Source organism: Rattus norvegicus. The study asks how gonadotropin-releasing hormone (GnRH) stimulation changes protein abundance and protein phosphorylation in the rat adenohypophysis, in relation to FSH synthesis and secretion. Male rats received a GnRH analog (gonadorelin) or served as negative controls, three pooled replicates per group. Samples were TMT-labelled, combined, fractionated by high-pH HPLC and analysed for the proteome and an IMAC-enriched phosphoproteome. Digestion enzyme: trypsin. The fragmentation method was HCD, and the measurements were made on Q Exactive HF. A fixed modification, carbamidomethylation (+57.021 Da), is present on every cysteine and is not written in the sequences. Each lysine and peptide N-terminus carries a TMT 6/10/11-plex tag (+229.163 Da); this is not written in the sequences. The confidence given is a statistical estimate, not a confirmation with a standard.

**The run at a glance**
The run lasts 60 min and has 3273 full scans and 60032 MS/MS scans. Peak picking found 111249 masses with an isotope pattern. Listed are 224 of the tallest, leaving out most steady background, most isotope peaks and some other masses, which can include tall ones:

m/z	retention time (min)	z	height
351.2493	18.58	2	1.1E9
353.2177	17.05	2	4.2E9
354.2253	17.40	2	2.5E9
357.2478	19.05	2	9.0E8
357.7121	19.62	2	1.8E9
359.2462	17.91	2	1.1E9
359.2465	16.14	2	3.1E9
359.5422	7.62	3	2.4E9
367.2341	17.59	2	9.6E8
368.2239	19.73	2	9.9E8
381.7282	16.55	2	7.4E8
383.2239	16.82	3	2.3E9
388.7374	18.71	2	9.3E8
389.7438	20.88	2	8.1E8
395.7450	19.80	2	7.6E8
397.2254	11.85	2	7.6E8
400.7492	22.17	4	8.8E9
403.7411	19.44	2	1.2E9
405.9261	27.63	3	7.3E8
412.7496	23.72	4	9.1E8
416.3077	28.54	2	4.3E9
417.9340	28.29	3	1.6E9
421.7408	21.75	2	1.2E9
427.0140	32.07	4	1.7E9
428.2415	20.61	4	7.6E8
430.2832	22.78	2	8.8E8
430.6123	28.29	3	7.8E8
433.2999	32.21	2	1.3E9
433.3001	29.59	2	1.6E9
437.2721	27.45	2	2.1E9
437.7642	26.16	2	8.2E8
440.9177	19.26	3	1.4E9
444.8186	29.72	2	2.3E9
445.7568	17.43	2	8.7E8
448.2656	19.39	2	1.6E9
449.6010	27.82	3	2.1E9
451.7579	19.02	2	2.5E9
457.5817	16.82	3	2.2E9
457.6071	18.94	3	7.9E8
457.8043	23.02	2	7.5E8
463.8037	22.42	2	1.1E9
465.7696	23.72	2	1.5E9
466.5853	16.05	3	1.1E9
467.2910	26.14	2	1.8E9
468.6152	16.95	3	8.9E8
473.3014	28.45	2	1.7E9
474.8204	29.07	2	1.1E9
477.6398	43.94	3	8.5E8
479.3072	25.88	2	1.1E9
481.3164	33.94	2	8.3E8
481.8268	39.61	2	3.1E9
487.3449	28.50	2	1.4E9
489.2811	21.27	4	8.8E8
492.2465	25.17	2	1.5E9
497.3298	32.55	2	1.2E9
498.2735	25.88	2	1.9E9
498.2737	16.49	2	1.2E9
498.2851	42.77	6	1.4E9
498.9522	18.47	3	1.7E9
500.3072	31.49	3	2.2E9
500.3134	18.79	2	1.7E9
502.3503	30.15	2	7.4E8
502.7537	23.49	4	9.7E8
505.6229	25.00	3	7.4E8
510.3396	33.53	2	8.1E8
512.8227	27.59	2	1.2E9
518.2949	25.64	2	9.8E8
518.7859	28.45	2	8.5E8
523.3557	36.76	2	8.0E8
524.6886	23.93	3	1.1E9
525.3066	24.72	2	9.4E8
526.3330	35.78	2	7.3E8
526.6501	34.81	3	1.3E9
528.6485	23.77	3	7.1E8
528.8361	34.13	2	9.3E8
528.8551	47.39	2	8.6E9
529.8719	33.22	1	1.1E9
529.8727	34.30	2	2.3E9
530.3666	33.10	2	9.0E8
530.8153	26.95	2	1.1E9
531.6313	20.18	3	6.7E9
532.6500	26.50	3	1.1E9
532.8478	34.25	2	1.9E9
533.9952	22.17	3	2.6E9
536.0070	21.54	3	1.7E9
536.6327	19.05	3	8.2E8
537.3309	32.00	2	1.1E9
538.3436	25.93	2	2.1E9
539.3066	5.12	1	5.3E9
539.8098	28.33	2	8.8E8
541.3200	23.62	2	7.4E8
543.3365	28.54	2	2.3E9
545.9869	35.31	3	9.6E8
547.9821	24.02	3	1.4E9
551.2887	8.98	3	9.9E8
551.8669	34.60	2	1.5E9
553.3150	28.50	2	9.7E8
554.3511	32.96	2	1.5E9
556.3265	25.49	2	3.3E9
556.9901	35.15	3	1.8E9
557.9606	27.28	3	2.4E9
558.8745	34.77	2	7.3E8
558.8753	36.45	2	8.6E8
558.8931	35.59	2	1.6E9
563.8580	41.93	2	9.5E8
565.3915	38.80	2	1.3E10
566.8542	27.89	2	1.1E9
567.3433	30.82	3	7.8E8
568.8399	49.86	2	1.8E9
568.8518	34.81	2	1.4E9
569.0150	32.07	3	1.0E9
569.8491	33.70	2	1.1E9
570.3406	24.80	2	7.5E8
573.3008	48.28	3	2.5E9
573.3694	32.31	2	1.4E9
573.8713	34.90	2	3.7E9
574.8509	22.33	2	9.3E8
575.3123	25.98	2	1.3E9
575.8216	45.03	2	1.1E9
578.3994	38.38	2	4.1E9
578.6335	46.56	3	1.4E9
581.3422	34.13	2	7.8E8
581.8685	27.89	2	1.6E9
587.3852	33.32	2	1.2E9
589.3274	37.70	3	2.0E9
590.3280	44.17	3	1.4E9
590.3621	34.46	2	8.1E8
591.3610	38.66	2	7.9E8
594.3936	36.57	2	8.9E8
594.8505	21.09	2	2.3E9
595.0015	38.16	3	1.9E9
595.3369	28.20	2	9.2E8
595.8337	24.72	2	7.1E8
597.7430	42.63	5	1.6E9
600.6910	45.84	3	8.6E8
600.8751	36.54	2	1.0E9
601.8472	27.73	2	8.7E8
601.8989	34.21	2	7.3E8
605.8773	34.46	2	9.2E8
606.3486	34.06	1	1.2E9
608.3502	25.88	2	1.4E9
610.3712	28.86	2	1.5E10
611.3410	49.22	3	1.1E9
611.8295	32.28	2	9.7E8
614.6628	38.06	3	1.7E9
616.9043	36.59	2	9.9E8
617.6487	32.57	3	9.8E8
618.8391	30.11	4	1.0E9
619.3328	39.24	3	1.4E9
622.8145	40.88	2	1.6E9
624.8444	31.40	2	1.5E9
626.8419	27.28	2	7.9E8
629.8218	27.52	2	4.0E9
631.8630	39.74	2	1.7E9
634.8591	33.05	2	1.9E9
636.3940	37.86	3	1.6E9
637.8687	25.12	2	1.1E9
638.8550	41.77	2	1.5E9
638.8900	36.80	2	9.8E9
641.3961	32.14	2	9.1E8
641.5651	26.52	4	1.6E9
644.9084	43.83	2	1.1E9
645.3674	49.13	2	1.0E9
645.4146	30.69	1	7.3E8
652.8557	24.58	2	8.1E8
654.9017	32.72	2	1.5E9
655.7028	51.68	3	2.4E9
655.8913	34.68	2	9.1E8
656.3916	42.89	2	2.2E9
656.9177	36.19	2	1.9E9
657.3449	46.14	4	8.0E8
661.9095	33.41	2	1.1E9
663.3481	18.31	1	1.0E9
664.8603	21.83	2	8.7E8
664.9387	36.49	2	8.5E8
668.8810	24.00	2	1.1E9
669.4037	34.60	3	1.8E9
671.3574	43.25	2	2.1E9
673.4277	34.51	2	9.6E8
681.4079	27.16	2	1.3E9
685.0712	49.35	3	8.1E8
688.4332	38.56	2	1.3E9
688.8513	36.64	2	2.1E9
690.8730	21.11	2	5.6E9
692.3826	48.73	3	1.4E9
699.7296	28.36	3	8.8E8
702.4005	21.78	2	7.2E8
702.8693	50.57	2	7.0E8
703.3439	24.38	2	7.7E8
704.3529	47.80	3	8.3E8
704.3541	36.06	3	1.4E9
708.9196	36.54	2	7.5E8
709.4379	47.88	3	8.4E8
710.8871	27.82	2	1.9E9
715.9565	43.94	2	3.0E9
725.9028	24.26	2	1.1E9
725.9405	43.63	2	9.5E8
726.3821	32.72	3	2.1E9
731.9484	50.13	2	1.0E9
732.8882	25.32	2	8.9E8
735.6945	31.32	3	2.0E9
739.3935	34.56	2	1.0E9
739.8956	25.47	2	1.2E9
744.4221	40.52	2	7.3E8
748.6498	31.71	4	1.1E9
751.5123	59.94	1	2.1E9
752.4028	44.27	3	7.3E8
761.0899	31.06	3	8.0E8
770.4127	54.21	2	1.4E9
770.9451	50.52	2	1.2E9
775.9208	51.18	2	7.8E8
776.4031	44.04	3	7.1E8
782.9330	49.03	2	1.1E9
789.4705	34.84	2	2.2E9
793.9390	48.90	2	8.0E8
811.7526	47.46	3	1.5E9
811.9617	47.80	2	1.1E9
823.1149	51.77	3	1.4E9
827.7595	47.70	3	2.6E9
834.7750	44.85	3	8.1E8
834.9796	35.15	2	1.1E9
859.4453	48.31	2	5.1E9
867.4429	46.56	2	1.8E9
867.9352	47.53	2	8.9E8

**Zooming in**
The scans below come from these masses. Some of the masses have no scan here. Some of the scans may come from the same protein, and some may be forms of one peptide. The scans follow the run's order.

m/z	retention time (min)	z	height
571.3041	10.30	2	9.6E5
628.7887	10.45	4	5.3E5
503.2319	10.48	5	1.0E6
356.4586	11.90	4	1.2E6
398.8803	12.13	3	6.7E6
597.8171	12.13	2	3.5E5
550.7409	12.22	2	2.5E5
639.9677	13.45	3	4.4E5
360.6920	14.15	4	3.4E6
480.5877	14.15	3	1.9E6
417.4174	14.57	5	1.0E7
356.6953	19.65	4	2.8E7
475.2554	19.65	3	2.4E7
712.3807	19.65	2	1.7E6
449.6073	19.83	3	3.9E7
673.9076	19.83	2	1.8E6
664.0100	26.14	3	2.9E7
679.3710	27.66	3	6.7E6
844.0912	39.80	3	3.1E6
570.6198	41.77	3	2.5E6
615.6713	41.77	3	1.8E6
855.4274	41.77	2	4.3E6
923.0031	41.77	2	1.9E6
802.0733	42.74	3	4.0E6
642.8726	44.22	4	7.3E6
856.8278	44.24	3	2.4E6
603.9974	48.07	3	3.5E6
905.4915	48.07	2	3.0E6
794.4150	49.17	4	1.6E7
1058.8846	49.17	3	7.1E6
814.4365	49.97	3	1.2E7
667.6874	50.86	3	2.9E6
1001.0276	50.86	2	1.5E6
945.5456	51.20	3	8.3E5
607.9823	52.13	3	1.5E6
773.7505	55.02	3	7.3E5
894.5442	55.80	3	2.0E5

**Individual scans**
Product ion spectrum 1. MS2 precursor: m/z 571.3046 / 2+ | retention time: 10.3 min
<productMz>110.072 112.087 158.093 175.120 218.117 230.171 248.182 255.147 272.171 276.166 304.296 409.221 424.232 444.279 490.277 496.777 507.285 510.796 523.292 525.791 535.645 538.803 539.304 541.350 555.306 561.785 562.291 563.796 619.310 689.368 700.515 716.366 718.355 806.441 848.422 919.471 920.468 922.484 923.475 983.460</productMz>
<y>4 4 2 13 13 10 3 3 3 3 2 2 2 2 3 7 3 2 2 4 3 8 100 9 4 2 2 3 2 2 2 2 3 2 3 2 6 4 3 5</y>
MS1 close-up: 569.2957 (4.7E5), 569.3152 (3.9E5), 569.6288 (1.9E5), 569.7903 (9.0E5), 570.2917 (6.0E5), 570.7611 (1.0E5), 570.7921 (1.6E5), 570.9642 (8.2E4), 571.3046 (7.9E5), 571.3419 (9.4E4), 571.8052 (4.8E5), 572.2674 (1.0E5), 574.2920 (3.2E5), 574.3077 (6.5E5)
Leading candidate: GM[+15.9949]QGPPGPR
Chance of being right: 90%
Other contenders: none
Source protein: WD repeat domain 33 (Wdr33, A0ABK0M1Z4)
Peak identities: imm(R-17) (112.087); y1-17 (158.093); y1 (175.120); tag ion (230.171); y2-17 (255.147); y2 (272.171); y4-17 (409.221); y5 (523.292); prec-64^2 (539.304); b3 (562.291); b4 (619.310); b5 (716.366); b7-64 (806.441)

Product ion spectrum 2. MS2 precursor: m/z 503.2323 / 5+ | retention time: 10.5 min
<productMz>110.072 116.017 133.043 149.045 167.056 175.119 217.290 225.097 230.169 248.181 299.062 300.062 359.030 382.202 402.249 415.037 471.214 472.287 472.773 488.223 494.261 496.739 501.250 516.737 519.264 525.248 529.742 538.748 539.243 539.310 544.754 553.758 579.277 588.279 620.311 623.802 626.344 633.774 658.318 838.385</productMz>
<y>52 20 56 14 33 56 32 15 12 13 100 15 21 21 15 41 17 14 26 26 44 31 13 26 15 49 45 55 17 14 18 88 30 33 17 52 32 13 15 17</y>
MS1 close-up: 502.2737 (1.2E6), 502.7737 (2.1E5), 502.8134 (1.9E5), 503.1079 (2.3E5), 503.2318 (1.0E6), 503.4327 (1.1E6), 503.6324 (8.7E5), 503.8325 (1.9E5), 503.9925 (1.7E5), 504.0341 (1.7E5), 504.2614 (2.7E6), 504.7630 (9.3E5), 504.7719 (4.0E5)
Leading candidate: DSSTMSHTVACGGGGDHSHQVR
Chance of being right: 99%
Other contenders: none
Source protein: Protein kinase C iota type (Prkci, F1M7Y5)
Peak identities: imm(H) (110.072); imm(C(cam)) (133.043); y1 (175.119); int. SH (225.097); tag ion (230.169); y6^2 (382.202); y3 (402.249); b7^2 (488.223); y9^2 (496.739); b3-18 (501.250); y10-17^2 (516.737); b3 (519.264); y10^2 (525.248); b8-18^2 (529.742); b8^2 (538.748); y4 (539.310); y11-18^2 (544.754); y11^2 (553.758); b9-18^2 (579.277); b9^2 (588.279); b4 (620.311); b10^2 (623.802); y5 (626.344); y12^2 (633.774); b6 (838.385)

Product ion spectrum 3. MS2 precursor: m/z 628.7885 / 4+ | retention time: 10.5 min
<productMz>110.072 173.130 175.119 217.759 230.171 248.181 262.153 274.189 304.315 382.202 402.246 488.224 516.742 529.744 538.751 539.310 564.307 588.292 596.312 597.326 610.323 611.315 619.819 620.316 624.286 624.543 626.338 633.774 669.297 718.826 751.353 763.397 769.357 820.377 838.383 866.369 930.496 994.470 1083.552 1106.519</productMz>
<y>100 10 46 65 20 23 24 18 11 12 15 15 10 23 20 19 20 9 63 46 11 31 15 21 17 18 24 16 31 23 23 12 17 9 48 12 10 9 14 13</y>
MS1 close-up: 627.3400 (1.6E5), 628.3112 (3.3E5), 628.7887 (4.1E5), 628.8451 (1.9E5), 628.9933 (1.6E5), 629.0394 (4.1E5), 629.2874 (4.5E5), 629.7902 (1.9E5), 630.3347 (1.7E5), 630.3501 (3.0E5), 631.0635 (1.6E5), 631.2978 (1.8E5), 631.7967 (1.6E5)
Same neutral mass as scan 2, in a different charge state and at about the same time. Recurring here: that scan's b8^2, b9^2, y1, y3, y4, y5, y6^2 and y12^2.
Leading candidate: DSSTMSHTVACGGGGDHSHQVR
Chance of being right: 99%
Other contenders: none
Source protein: Protein kinase C iota type (Prkci, F1M7Y5)
Peak identities: imm(H) (110.072); y1 (175.119); tag ion (230.171); y2 (274.189); y6^2 (382.202); y3 (402.246); b7^2 (488.224); y10-17^2 (516.742); b8-18^2 (529.744); b8^2 (538.751); y4 (539.310); b9^2 (588.292); b4 (620.316); prec-18^4 (624.286); prec-18^4 isotope (624.543); y5 (626.338); y12^2 (633.774); y13^2 (669.297); y14^2 (718.826); b5 (751.353); y6 (763.397); y15^2 (769.357); b6-18 (820.377); b6 (838.383); b16-18^2 (866.369); y11 (1106.519)

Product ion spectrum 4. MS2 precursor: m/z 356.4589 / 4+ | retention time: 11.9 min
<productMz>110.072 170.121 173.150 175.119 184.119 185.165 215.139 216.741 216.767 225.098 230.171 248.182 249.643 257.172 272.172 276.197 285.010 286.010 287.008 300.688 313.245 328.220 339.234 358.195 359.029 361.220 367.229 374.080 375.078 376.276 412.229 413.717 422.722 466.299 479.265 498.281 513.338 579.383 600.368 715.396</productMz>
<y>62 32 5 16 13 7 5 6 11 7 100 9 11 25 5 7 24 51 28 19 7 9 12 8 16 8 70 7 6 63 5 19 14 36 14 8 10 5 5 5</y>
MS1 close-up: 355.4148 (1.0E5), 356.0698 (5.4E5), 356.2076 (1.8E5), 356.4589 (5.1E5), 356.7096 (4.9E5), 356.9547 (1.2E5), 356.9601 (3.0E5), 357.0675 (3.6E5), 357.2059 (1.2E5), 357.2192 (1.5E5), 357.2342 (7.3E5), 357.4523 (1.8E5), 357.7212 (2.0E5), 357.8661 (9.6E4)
Leading candidate: HVIEDSHK
Chance of being right: 99%
Other contenders: none
Source protein: Prolyl endopeptidase-like (Prepl, Q5HZA6)
Peak identities: imm(H) (110.072); b1^2 (184.119); int. SH (225.098); tag ion (230.171); y2^2 (257.172); y3^2 (300.688); a1 (339.234); b1 (367.229); y1 (376.276); b5^2 (412.229); y5-18^2 (413.717); y5^2 (422.722); b2 (466.299); y6^2 (479.265); y2 (513.338); b3 (579.383); y3 (600.368); y4 (715.396)

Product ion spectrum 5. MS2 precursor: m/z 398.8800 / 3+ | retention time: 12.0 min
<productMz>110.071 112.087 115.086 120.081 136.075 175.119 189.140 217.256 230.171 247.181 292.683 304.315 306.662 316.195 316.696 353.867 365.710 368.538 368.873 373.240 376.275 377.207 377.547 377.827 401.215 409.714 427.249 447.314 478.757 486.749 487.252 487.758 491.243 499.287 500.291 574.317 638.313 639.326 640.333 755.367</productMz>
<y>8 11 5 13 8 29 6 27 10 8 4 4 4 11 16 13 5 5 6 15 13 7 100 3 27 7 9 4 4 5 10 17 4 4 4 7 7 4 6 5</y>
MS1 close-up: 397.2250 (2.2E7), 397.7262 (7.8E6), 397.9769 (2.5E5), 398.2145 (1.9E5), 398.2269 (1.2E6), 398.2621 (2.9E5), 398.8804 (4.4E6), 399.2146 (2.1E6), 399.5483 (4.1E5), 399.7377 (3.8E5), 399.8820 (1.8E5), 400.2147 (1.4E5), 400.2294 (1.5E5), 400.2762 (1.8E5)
Leading candidate: M[+15.9949]NFRPER
Chance of being right: 98%
Other contenders: none
Source protein: Prolyl endopeptidase-like (Prepl, Q5HZA6)
Peak identities: imm(R-17) (112.087); imm(F) (120.081); y1 (175.119); tag ion (230.171); b1 (377.207); prec-64^3 (377.547); y3 (401.215); y6^2 (409.714); b2-64 (427.249); b2 (491.243); b3-64 (574.317); b3 (638.313)

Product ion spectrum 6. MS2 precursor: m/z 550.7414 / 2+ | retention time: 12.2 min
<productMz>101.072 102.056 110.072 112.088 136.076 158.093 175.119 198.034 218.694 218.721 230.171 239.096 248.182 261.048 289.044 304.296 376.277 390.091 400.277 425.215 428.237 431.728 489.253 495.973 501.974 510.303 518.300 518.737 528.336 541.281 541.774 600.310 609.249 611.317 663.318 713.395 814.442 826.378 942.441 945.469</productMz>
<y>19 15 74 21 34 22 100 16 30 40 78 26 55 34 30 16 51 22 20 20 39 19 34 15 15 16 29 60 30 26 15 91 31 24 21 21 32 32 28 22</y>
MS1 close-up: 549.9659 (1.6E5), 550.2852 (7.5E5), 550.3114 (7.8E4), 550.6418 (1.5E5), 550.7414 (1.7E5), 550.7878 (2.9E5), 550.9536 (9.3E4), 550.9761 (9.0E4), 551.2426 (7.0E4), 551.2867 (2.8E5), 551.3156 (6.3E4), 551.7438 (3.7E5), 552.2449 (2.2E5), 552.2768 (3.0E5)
Leading candidate: no peptide assigned

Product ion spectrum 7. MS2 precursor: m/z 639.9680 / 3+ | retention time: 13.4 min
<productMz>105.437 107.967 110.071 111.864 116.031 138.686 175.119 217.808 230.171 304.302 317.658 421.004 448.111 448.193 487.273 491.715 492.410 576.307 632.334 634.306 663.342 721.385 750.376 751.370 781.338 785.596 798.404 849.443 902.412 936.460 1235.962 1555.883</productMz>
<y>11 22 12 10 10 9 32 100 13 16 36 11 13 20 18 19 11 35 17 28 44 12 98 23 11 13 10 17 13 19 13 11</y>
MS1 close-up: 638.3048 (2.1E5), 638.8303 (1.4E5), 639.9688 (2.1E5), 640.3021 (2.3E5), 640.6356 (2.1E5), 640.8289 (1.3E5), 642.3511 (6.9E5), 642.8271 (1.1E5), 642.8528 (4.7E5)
Leading candidate: EQM[+15.9949]M[+15.9949]NSSVSSGSGSLR
Chance of being right: 99%
Other contenders: none
Source protein: a variant or close relative of Disks large homolog 1 (Dlg1, Q62696)
Peak identities: y1 (175.119); tag ion (230.171); b2 (487.273); y6 (576.307); b3 (634.306); y7 (663.342); y8 (750.376); b4 (781.338); y9 (849.443)

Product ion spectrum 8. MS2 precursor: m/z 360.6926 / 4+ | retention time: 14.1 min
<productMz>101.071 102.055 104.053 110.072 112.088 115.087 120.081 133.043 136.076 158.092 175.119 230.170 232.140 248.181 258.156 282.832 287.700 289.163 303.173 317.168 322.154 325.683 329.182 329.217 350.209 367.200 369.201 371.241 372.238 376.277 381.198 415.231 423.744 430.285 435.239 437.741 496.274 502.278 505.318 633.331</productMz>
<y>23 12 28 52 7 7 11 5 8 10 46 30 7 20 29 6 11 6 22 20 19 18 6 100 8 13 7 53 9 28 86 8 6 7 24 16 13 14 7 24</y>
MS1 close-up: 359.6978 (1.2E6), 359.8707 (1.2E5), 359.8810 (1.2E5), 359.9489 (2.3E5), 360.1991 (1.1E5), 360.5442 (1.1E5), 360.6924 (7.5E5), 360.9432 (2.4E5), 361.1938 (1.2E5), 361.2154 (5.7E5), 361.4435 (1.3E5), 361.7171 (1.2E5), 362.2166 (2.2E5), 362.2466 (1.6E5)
Leading candidate: HEHQLMLM[+15.9949]R
Chance of being right: 95%
Other contenders: none
Source protein: Paraspeckle component 1 (Pspc1, Q4KLH4)
Peak identities: imm(Q) (101.071); imm(E) (102.055); imm(M) (104.053); imm(H) (110.072); imm(R-17) (112.088); y1-17 (158.092); y1 (175.119); tag ion (230.170); y2-64 (258.156); b3^2 (317.168); y2 (322.154); y3-64 (371.241); b4^2 (381.198); y3 (435.239); b5^2 (437.741); b2 (496.274); y4-64 (502.278); b3 (633.331)

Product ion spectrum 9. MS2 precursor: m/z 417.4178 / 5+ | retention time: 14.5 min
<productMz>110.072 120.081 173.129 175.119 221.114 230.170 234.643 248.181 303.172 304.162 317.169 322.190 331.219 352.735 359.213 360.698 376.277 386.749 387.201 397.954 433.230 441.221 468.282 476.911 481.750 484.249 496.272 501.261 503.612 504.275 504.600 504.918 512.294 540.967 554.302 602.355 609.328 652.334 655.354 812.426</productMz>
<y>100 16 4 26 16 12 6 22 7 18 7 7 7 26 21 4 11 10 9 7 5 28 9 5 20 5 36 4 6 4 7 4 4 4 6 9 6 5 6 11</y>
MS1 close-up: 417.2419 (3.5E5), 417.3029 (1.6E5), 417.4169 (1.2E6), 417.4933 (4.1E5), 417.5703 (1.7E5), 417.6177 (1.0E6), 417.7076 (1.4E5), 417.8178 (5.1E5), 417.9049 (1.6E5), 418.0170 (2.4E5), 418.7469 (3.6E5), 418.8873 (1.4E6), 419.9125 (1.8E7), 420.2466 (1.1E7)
Leading candidate: unknown

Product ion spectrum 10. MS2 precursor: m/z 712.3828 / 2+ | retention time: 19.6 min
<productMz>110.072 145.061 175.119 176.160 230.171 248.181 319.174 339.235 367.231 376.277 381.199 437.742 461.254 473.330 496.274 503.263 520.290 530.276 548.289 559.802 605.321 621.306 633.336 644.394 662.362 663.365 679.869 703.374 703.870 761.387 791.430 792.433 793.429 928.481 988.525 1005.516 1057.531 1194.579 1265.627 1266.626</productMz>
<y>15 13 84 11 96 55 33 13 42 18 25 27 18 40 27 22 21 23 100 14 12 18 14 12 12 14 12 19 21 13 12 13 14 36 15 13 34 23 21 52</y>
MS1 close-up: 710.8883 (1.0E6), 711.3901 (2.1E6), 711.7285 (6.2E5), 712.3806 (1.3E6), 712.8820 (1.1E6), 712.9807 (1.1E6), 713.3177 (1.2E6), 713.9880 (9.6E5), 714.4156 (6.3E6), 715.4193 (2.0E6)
Against scan 8, the neutral mass is about 15.99 Da lighter. Recurring here: scan 8's b2, b3, b4^2, b5^2 and y1.
Leading candidate: HEHQLMLMR
Chance of being right: 99%
Other contenders: none
Source protein: Paraspeckle component 1 (Pspc1, Q4KLH4)
Peak identities: imm(H) (110.072); y1 (175.119); tag ion (230.171); a1 (339.235); b1 (367.231); b4^2 (381.199); b5^2 (437.742); b2 (496.274); b6^2 (503.263); b7^2 (559.802); b3 (633.336); y5 (663.365); prec-18^2 (703.374); prec-17^2 (703.870); b4 (761.387); y6 (791.430); y7 (928.481); b6 (1005.516); y8 (1057.531)

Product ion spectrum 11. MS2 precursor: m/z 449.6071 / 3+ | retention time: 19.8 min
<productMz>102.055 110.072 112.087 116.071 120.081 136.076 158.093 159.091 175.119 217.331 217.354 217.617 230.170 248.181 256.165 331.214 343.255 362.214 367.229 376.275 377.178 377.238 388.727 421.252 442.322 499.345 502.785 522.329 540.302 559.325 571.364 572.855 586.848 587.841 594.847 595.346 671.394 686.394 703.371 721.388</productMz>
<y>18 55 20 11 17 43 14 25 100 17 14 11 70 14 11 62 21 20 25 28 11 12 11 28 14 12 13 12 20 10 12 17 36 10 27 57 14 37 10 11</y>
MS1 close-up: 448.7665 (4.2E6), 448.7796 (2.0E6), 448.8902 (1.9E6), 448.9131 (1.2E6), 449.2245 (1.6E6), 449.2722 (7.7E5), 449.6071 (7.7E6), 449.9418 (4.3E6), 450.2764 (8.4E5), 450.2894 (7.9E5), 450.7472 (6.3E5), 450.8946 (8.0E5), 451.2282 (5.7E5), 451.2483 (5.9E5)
Leading candidate: LVEDKER
Chance of being right: 98%
Other contenders: none
Source protein: B-cell receptor-associated protein (Bcap29, Q5XIU4)
Peak identities: imm(E) (102.055); imm(R-17) (112.087); y1-17 (158.093); y1 (175.119); tag ion (230.170); y3^2 (331.214); b1 (343.255); y4^2 (388.727); b2 (442.322); y6^2 (502.785); b5^2 (522.329); b3 (571.364); b6^2 (586.848); b4 (686.394)

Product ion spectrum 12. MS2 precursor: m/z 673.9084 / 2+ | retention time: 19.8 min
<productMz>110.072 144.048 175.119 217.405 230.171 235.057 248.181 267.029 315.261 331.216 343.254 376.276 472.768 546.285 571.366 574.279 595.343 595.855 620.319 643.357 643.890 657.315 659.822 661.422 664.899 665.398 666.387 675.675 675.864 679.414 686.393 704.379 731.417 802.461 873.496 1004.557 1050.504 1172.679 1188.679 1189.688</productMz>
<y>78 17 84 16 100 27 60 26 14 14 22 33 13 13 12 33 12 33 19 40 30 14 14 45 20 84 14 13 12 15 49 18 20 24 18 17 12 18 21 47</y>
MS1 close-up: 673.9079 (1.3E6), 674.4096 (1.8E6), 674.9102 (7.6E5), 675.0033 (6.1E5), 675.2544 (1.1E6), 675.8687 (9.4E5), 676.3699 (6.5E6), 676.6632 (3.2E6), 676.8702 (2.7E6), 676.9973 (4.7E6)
The same neutral mass as scan 11, at another charge and at about the same time. The peaks in common include that scan's b1, b3, b4 and y1.
Leading candidate: LVEDKER
Chance of being right: 95%
Other contenders: none
Source protein: B-cell receptor-associated protein (Bcap29, Q5XIU4)
Peak identities: y1 (175.119); tag ion (230.171); a1 (315.261); b1 (343.254); b3 (571.366); y3 (661.422); prec-18^2 (664.899); prec-17^2 (665.398); b4 (686.393); y6 (1004.557)

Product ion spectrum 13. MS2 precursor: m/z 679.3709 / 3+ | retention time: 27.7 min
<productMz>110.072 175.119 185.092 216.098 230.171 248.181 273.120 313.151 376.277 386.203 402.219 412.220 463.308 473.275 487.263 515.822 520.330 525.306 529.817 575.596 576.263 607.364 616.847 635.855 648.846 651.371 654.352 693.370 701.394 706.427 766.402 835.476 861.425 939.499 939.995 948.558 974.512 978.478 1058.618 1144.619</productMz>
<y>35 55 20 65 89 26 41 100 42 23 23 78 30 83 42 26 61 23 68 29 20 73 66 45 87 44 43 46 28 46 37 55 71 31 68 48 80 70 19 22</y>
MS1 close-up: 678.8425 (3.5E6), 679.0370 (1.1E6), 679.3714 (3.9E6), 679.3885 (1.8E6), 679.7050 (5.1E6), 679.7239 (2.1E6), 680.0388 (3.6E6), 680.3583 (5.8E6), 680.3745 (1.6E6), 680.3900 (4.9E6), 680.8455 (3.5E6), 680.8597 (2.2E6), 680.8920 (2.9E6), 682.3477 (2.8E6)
Leading candidate: GDKGEIPDDMGSK
Chance of being right: 99%
Other contenders: none
Source protein: Disks large homolog 1 (Dlg1, Q62696)
Peak identities: tag ion (230.171); y1 (376.277); b2 (402.219); y2 (463.308); b5^2 (473.275); y3 (520.330); b6^2 (529.817); b8^2 (635.855); y4 (651.371); b9^2 (693.370); y5 (766.402); y7 (978.478); b6 (1058.618)

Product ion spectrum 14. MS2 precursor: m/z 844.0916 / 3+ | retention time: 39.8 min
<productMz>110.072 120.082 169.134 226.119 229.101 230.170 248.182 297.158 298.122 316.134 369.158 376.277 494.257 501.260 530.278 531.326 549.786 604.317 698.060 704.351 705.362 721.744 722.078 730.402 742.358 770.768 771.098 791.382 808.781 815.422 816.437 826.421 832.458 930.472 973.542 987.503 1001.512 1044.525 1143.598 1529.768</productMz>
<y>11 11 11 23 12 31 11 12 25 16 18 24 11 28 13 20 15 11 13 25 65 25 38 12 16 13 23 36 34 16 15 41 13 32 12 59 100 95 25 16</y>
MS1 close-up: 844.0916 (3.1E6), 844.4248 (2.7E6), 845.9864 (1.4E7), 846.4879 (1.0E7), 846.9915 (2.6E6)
Leading candidate: TGSETPQAPMSAVGPVSGGPGGFGR
Chance of being right: 90%
Other contenders: none
Source protein: Paraspeckle component 1 (Pspc1, Q4KLH4)
Peak identities: imm(F) (120.082); int. PQ (226.119); int. PM (229.101); tag ion (230.170); int. PQA (297.158); int. PMS-18 (298.122); int. PMS (316.134); y11^2 (494.257); b4 (604.317); y8 (704.351); b5 (705.362); y9 (791.382); b7 (930.472); y11 (987.503); b8 (1001.512); y12 (1044.525); y13 (1143.598); y17 (1529.768)

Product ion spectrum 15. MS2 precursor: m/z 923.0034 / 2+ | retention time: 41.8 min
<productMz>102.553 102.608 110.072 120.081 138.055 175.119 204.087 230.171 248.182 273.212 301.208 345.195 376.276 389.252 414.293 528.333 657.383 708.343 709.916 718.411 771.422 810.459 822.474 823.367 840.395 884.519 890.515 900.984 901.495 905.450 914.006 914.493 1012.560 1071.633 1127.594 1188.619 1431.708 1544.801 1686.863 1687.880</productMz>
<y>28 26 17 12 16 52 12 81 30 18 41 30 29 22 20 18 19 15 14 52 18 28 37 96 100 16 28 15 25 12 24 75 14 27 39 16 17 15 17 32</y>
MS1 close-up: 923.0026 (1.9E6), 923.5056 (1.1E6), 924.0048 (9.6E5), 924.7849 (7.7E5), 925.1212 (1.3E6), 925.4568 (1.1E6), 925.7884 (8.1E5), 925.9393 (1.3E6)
Leading candidate: ALNENLQDTVETIR
Chance of being right: 99%
Other contenders: none
Source protein: Poly [ADP-ribose] polymerase (Parp4, A0A096MK99)
Peak identities: y1 (175.119); tag ion (230.171); a1 (273.212); b1 (301.208); y3 (389.252); b2 (414.293); b3 (528.333); b4 (657.383); y6 (718.411); b5 (771.422); prec-18^2 (914.006); prec-17^2 (914.493); b7 (1012.560); b8 (1127.594); y10 (1188.619); y12 (1431.708); y13 (1544.801)

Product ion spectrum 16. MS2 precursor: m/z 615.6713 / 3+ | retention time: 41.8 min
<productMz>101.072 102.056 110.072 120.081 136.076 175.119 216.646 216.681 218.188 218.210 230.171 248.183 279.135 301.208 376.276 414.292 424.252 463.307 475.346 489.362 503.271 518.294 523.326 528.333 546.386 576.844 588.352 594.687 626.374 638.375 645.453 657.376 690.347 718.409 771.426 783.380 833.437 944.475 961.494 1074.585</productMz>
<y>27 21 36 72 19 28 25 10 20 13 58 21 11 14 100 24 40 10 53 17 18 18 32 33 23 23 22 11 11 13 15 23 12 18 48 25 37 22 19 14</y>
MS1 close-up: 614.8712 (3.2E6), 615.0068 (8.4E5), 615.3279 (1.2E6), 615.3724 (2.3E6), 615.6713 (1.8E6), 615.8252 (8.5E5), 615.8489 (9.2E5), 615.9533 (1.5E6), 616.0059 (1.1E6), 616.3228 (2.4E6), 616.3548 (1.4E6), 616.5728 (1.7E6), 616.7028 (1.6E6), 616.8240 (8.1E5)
Same neutral mass as scan 15, at another charge and at about the same time. Shared peaks include scan 15's b1, b2, b3, b4, b5, y1 and y6.
Leading candidate: ALNENLQDTVETIR
Chance of being right: 99%
Other contenders: none
Source protein: Poly [ADP-ribose] polymerase (Parp4, A0A096MK99)
Peak identities: imm(Q) (101.072); imm(E) (102.056); y1 (175.119); tag ion (230.171); b1 (301.208); b2 (414.292); y4 (518.294); b3 (528.333); b4 (657.376); y6 (718.409); b5 (771.426); y7 (833.437); y8-17 (944.475); y8 (961.494); y9 (1074.585)

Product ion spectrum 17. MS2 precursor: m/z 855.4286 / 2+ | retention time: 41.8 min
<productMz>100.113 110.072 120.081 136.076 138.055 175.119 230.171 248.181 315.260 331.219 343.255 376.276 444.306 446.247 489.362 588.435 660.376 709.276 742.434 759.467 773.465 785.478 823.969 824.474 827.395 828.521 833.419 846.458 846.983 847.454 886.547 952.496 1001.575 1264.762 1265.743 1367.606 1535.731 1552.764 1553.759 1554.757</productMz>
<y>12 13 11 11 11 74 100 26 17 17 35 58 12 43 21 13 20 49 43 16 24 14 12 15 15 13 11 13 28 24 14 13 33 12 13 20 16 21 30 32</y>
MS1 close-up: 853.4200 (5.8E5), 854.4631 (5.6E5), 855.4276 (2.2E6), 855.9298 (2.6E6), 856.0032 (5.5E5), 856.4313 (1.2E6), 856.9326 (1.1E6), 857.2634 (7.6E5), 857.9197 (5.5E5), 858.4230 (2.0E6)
Leading candidate: LTSELIDCCVDR
Chance of being right: 99%
Other contenders: none
Source protein: Origin recognition complex subunit 3 (Orc3, Q4R180)
Peak identities: y1 (175.119); tag ion (230.171); a1 (315.260); b1 (343.255); b2 (444.306); b4 (660.376); y5 (709.276); b5 (773.465); b6 (886.547); b7 (1001.575); y11 (1367.606); b11 (1535.731)

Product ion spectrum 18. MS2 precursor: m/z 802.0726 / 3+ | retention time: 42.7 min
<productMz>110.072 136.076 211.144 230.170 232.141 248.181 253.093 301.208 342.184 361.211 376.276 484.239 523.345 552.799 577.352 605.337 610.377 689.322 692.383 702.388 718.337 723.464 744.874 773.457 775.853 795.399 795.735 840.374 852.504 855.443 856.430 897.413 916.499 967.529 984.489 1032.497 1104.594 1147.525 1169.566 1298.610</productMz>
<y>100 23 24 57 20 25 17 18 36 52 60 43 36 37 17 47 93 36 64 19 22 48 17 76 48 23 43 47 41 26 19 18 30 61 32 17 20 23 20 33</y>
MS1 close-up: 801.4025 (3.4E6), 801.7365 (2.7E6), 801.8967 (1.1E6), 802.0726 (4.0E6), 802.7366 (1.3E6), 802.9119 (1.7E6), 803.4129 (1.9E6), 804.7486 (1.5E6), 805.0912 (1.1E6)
Leading candidate: not identified
Some peaks fit a peptide that may have been co-isolated: ALYDYEGQEHDELSFK, charge 3, m/z 801.40; its peaks: y1 (376.276); y2 (523.345); b3 (577.352); y3 (610.377); b4 (692.383); y4 (723.464); y5 (852.504); b5 (855.443); y6 (967.529); b6 (984.489); y7 (1104.594); b8 (1169.566); b9 (1298.610)

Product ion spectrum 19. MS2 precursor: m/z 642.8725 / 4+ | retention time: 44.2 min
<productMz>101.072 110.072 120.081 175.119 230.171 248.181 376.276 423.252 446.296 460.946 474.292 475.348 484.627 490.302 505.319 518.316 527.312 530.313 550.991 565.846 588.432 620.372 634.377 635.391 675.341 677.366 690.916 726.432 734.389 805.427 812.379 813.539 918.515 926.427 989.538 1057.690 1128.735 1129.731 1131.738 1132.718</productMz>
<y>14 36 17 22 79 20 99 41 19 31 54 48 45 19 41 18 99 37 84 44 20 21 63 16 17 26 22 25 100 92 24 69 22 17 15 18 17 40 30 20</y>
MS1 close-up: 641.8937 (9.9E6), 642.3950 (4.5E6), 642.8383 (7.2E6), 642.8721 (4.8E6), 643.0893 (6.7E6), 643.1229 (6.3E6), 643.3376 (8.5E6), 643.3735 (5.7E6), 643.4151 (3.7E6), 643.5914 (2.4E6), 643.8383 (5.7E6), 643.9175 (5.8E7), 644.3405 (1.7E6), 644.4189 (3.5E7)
Leading candidate: KEELATHLAQAIAGGDEK
Chance of being right: 99%
Other contenders: none
Source protein: Sharpin (Sharpin, Q9EQL9)
Peak identities: imm(Q) (101.072); imm(H) (110.072); tag ion (230.171); y1 (376.276); b8^3 (460.946); b9^3 (484.627); y2 (505.319); b10^3 (527.312); b11^3 (550.991); b6^2 (565.846); b7^2 (634.377); y4 (677.366); b8^2 (690.916); b9^2 (726.432); y5 (734.389); y6 (805.427); y7 (918.515); y8 (989.538)

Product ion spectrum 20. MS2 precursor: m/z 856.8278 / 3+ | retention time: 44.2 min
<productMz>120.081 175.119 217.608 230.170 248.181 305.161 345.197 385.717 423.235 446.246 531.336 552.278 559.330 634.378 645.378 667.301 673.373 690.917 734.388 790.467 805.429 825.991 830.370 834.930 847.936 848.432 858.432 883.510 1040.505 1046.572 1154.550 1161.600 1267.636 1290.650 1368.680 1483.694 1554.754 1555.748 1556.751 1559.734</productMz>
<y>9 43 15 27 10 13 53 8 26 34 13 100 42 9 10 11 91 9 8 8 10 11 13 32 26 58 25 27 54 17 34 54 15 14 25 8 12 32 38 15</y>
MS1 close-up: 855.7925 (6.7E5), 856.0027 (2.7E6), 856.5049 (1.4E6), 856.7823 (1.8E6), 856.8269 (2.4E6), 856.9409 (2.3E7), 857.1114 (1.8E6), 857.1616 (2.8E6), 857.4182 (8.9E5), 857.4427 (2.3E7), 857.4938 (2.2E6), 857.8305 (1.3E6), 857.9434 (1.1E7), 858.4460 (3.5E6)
Same neutral mass as scan 19, at another charge and at about the same time. Shared peaks include that scan's b7^2, b8^2, y5 and y6.
Leading candidate: KEELATHLAQAIAGGDEK
Chance of being right: 90%
Other contenders: none
Source protein: Sharpin (Sharpin, Q9EQL9)
Peak identities: tag ion (230.170); b7^2 (634.378); b8^2 (690.917); y5 (734.388); b10^2 (790.467); y6 (805.429); b11^2 (825.991)
Further peaks fit a co-eluting peptide: DTINPLYDETFR, charge 2, m/z 856.94; its peaks: y1 (175.119); y3 (423.235); b2 (446.246); y4 (552.278); b3 (559.330); b4 (673.373); y6 (830.370); b6 (883.510); y8 (1040.505); b7 (1046.572); y9 (1154.550); b8 (1161.600); y10 (1267.636); b9 (1290.650); y11 (1368.680)

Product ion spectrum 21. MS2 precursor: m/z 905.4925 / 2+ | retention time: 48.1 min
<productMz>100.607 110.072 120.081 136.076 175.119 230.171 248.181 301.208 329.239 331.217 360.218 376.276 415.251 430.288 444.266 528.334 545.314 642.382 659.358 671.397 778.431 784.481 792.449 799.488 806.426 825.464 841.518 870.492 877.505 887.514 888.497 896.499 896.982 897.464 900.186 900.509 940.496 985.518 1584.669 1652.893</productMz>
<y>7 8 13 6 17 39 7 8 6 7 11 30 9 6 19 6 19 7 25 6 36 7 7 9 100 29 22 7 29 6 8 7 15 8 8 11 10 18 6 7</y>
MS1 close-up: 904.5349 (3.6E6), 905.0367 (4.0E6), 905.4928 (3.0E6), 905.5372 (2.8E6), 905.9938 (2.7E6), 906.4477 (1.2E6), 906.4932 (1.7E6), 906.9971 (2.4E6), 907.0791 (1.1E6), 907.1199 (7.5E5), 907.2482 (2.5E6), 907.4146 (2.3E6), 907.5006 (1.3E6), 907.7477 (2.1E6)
Leading candidate: ANINVEN[+0.9840]AFFTLAR
Chance of being right: 99%
Other contenders: none
Source protein: Ras-related protein Rab-8A (Rab8a, P35280)
Peak identities: imm(F) (120.081); y1 (175.119); tag ion (230.171); b1 (301.208); b2 (415.251); b3 (528.334); b4 (642.382); y7 (825.464); b6 (870.492); prec-17^2 (896.982); y8 (940.496); b7 (985.518)

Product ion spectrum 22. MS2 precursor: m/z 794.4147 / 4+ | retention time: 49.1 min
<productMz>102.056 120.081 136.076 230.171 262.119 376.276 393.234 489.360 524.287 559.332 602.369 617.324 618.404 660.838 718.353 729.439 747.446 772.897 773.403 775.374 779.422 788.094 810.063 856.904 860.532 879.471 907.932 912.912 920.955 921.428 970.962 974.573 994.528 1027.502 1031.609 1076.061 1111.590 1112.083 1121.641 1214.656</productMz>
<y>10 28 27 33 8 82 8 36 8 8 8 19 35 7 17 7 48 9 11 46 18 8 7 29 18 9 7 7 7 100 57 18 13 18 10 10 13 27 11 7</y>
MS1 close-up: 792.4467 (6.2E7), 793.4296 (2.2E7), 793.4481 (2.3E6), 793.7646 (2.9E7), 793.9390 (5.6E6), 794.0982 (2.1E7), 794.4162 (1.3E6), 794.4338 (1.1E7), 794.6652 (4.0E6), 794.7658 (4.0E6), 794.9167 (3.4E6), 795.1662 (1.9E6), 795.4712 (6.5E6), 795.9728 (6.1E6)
Leading candidate: SKDEEADSDNYEVLFNLEELK
Chance of being right: 99%
Other contenders: none
Source protein: Prolyl endopeptidase-like (Prepl, Q5HZA6)
Peak identities: imm(E) (102.056); imm(F) (120.081); imm(Y) (136.076); tag ion (230.171); int. FN (262.119); y1 (376.276); y2 (489.360); b5^2 (524.287); b7^2 (617.324); y3 (618.404); b8^2 (660.838); b9^2 (718.353); y4-18 (729.439); y4 (747.446); b10^2 (775.374); b11^2 (856.904); y5 (860.532); b12-17^2 (912.912); b12^2 (921.428); b13^2 (970.962); y6 (974.573); b14^2 (1027.502); y7 (1121.641)

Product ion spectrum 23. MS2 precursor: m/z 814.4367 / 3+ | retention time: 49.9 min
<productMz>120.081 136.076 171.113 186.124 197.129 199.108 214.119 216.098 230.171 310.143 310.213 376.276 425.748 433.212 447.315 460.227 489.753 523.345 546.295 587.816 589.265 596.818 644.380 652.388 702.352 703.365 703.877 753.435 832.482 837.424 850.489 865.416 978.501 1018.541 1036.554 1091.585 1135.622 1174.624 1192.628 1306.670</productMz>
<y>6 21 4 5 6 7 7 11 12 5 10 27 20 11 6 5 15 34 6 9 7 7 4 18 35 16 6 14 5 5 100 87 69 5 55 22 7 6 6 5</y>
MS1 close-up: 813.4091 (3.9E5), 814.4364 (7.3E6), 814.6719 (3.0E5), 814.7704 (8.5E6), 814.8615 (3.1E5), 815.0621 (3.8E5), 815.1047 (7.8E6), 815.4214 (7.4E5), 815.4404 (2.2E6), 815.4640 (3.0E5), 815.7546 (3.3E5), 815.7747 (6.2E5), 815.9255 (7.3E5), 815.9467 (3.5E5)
Leading candidate: DDELYILTNVGEPTEFK
Chance of being right: 99%
Other contenders: none
Source protein: Prolyl endopeptidase-like (Prepl, Q5HZA6)
Peak identities: imm(F) (120.081); imm(Y) (136.076); int. PT-28 (171.113); int. NV-28 (186.124); int. PT (199.108); int. NV (214.119); int. TN (216.098); tag ion (230.171); y1 (376.276); y5^2 (425.748); b2 (460.227); y2 (523.345); b3 (589.265); y3 (652.388); b4 (702.352); y4 (753.435); y5-18 (832.482); a5 (837.424); y5 (850.489); b5 (865.416); b6 (978.501); y7-18 (1018.541); y7 (1036.554); b7 (1091.585); y8 (1135.622); b8-18 (1174.624); b8 (1192.628); b9 (1306.670)

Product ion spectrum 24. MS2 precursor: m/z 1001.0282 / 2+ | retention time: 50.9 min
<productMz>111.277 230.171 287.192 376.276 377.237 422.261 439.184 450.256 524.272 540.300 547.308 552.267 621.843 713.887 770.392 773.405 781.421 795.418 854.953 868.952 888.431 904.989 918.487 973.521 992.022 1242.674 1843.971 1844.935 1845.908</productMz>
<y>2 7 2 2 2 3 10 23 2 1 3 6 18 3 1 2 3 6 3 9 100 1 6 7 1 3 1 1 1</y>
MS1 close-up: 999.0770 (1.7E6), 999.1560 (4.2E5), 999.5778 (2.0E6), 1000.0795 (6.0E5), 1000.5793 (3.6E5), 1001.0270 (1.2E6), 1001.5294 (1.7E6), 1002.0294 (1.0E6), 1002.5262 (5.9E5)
Leading candidate: FYTEKDPSYFVF
Chance of being right: 99%
Other contenders: none
Source protein: Prolyl endopeptidase-like (Prepl, Q5HZA6)
Peak identities: tag ion (230.171); b1 (377.237); b2 (540.300); b6^2 (621.843); b8^2 (713.887); b4 (770.392); b9^2 (795.418); b10^2 (868.952); b11^2 (918.487); prec-18^2 (992.022); b6 (1242.674)

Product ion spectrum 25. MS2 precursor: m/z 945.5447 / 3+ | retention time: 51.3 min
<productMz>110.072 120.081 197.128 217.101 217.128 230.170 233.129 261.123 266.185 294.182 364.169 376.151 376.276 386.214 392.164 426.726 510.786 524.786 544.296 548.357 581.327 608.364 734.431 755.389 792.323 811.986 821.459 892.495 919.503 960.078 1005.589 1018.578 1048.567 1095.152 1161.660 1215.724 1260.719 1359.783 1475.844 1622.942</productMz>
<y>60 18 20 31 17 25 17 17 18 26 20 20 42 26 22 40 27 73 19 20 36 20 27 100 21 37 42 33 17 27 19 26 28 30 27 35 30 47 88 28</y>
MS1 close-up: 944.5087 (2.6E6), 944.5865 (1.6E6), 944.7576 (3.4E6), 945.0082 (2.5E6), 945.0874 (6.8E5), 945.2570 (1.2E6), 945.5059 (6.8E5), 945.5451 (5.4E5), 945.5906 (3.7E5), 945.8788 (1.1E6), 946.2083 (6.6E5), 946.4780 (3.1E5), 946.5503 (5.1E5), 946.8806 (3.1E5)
Leading candidate: AENPGGPPVLVVPYPILASGETAK
Chance of being right: 99%
Other contenders: none
Source protein: Zinc finger protein 362 (Zfp362, D4A633)
Peak identities: int. PV (197.128); tag ion (230.170); int. PY-28 (233.129); int. PY (261.123); int. PPV (294.182); y1 (376.276); b3 (544.296); y3 (548.357); y10^2 (608.364); y5 (734.431); b6 (755.389); y6 (821.459); y7 (892.495); y8 (1005.589); b9 (1048.567); b10 (1161.660); y10 (1215.724); b11 (1260.719); b12 (1359.783); y12 (1475.844)

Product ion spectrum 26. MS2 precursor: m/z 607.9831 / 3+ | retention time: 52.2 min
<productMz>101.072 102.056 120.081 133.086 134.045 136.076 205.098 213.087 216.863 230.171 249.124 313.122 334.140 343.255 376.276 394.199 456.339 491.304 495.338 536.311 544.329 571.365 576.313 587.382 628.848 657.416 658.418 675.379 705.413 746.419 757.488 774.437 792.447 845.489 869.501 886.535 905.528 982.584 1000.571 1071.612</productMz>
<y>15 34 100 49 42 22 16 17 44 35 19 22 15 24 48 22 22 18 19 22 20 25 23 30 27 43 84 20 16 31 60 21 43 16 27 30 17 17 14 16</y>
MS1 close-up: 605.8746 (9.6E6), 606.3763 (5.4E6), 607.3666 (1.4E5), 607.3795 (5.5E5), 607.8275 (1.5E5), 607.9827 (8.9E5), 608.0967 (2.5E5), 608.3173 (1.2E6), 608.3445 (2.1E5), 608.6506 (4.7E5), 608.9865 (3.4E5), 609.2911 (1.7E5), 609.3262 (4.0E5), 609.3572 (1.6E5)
Leading candidate: LLMAVENAQGFEGVD
Chance of being right: 99%
Other contenders: none
Source protein: HECT-type E3 ubiquitin transferase (Nedd4l, F1LRN8)
Peak identities: imm(Q) (101.072); imm(E) (102.056); imm(F) (120.081); y1 (134.045); tag ion (230.171); int. GFE (334.140); b1 (343.255); b2 (456.339); b3 (587.382); b4 (658.418); b5 (757.488); b6 (886.535); b7 (1000.571); b8 (1071.612)

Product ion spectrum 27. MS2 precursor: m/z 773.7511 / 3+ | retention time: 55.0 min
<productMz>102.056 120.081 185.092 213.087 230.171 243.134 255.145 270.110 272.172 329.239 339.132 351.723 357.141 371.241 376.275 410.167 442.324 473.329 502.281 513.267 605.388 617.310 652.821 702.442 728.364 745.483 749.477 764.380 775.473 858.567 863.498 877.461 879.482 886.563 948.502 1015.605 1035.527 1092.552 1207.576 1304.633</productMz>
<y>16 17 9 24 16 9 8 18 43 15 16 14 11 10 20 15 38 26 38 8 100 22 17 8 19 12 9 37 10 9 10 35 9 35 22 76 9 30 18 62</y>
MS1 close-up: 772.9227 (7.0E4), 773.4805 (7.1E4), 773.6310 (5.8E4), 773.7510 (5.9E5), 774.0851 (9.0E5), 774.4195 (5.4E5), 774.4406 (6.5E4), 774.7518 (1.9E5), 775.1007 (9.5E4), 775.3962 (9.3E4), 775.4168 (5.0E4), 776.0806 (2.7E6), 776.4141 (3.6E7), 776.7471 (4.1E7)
Leading candidate: VLYPALEPDGSALFDMVPR
Chance of being right: 99%
Other contenders: none
Source protein: Protocadherin gamma subfamily B, 7 (Pcdhgc5, A0A8I6G1R8)
Peak identities: imm(E) (102.056); imm(F) (120.081); int. PD-28 (185.092); int. PD (213.087); tag ion (230.171); y4-17^2 (243.134); y2-17 (255.145); int. PDG (270.110); y2 (272.172); b1 (329.239); int. PDGS (357.141); y3 (371.241); b2 (442.324); y4 (502.281); b3 (605.388); y5 (617.310); y12^2 (652.821); b4 (702.442); y6 (764.380); a6 (858.567); y7 (877.461); b6 (886.563); y8 (948.502); b7 (1015.605); y9 (1035.527); y10 (1092.552); y11 (1207.576); y12 (1304.633)

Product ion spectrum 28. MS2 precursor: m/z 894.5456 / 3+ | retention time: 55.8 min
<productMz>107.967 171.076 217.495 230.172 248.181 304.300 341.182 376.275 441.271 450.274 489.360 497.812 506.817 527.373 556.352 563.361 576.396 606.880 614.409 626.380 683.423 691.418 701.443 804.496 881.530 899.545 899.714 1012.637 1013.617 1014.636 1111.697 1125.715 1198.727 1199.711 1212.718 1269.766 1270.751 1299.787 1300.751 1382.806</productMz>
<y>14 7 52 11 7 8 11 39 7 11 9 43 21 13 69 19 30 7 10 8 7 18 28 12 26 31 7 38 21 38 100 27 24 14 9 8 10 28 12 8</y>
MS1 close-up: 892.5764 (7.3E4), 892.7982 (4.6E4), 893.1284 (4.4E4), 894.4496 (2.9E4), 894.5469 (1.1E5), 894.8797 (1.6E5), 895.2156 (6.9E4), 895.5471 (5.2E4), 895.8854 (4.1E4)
Leading candidate: LIASSPTLISGITSPPLLDSIK
Chance of being right: 99%
Other contenders: none
Source protein: Zinc finger protein 362 (Zfp362, D4A633)
Peak identities: tag ion (230.172); y1 (376.275); y2 (489.360); b3 (527.373); y8^2 (556.352); y3 (576.396); b4 (614.409); b5-18 (683.423); y4 (691.418); b5 (701.443); y5 (804.496); b7-18 (881.530); b7 (899.545); b8 (1012.637); y7 (1014.636); y8 (1111.697); b9 (1125.715); y9 (1198.727); b10 (1212.718); b11 (1269.766); y10 (1299.787)

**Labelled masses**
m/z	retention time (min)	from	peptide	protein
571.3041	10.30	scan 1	GM[+15.9949]QGPPGPR	Wdr33
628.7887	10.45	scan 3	DSSTMSHTVACGGGGDHSHQVR	Prkci
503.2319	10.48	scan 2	DSSTMSHTVACGGGGDHSHQVR	Prkci
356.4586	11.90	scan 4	HVIEDSHK	Prepl
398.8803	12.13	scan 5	M[+15.9949]NFRPER	Prepl
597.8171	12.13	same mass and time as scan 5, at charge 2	M[+15.9949]NFRPER	Prepl
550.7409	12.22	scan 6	unlabelled	-
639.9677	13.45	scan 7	EQM[+15.9949]M[+15.9949]NSSVSSGSGSLR	a variant or close relative of Dlg1
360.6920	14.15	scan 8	HEHQLMLM[+15.9949]R	Pspc1
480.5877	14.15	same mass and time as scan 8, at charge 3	HEHQLMLM[+15.9949]R	Pspc1
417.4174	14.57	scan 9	unlabelled	-
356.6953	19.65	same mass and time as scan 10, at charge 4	HEHQLMLMR	Pspc1
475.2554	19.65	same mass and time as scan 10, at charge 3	HEHQLMLMR	Pspc1
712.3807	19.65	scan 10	HEHQLMLMR	Pspc1
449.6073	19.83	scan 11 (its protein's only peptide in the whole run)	LVEDKER	Bcap29 (rests on one peptide)
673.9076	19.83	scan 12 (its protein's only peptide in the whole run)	LVEDKER	Bcap29 (rests on one peptide)
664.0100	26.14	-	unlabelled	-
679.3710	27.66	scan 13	GDKGEIPDDMGSK	Dlg1
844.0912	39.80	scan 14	TGSETPQAPMSAVGPVSGGPGGFGR	Pspc1
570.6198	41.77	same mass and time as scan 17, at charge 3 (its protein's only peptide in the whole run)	LTSELIDCCVDR	Orc3 (rests on one peptide)
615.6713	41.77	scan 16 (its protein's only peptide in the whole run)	ALNENLQDTVETIR	Parp4 (rests on one peptide)
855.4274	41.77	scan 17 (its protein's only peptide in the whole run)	LTSELIDCCVDR	Orc3 (rests on one peptide)
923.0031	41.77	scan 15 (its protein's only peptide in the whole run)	ALNENLQDTVETIR	Parp4 (rests on one peptide)
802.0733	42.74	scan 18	unlabelled	-
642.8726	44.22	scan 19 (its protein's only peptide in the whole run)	KEELATHLAQAIAGGDEK	Sharpin (rests on one peptide)
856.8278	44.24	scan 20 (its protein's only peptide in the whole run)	KEELATHLAQAIAGGDEK	Sharpin (rests on one peptide)
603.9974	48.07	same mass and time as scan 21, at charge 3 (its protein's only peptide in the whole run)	ANINVEN[+0.9840]AFFTLAR	Rab8a (rests on one peptide)
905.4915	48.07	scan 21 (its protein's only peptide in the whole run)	ANINVEN[+0.9840]AFFTLAR	Rab8a (rests on one peptide)
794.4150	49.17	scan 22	SKDEEADSDNYEVLFNLEELK	Prepl
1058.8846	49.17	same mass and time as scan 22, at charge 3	SKDEEADSDNYEVLFNLEELK	Prepl
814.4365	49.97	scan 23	DDELYILTNVGEPTEFK	Prepl
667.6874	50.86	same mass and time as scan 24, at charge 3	FYTEKDPSYFVF	Prepl
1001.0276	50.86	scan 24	FYTEKDPSYFVF	Prepl
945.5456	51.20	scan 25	AENPGGPPVLVVPYPILASGETAK	Zfp362
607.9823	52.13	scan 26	LLMAVENAQGFEGVD	Nedd4l
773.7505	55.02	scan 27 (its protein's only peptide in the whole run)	VLYPALEPDGSALFDMVPR	Pcdhgc5 (rests on one peptide)
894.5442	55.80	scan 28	LIASSPTLISGITSPPLLDSIK	Zfp362

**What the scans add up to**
- Scans 4, 5, 22, 23 and 24: 5 peptides of Prolyl endopeptidase-like (Prepl, Q5HZA6). These scans cover residues 131-151, 243-254, 306-322, 487-493 and 689-696 of its 726 residues.
- Scans 7 and 13: 2 peptides of Disks large homolog 1 (Dlg1, Q62696) or of its close relatives.
- Scans 8, 10 and 14: 2 peptides of Paraspeckle component 1 (Pspc1, Q4KLH4). These scans cover residues 312-320 and 482-506 of its 522 residues.
- Scans 25 and 28: 2 peptides of Zinc finger protein 362 (Zfp362, D4A633). These scans cover residues 154-175 and 197-220 of its 418 residues.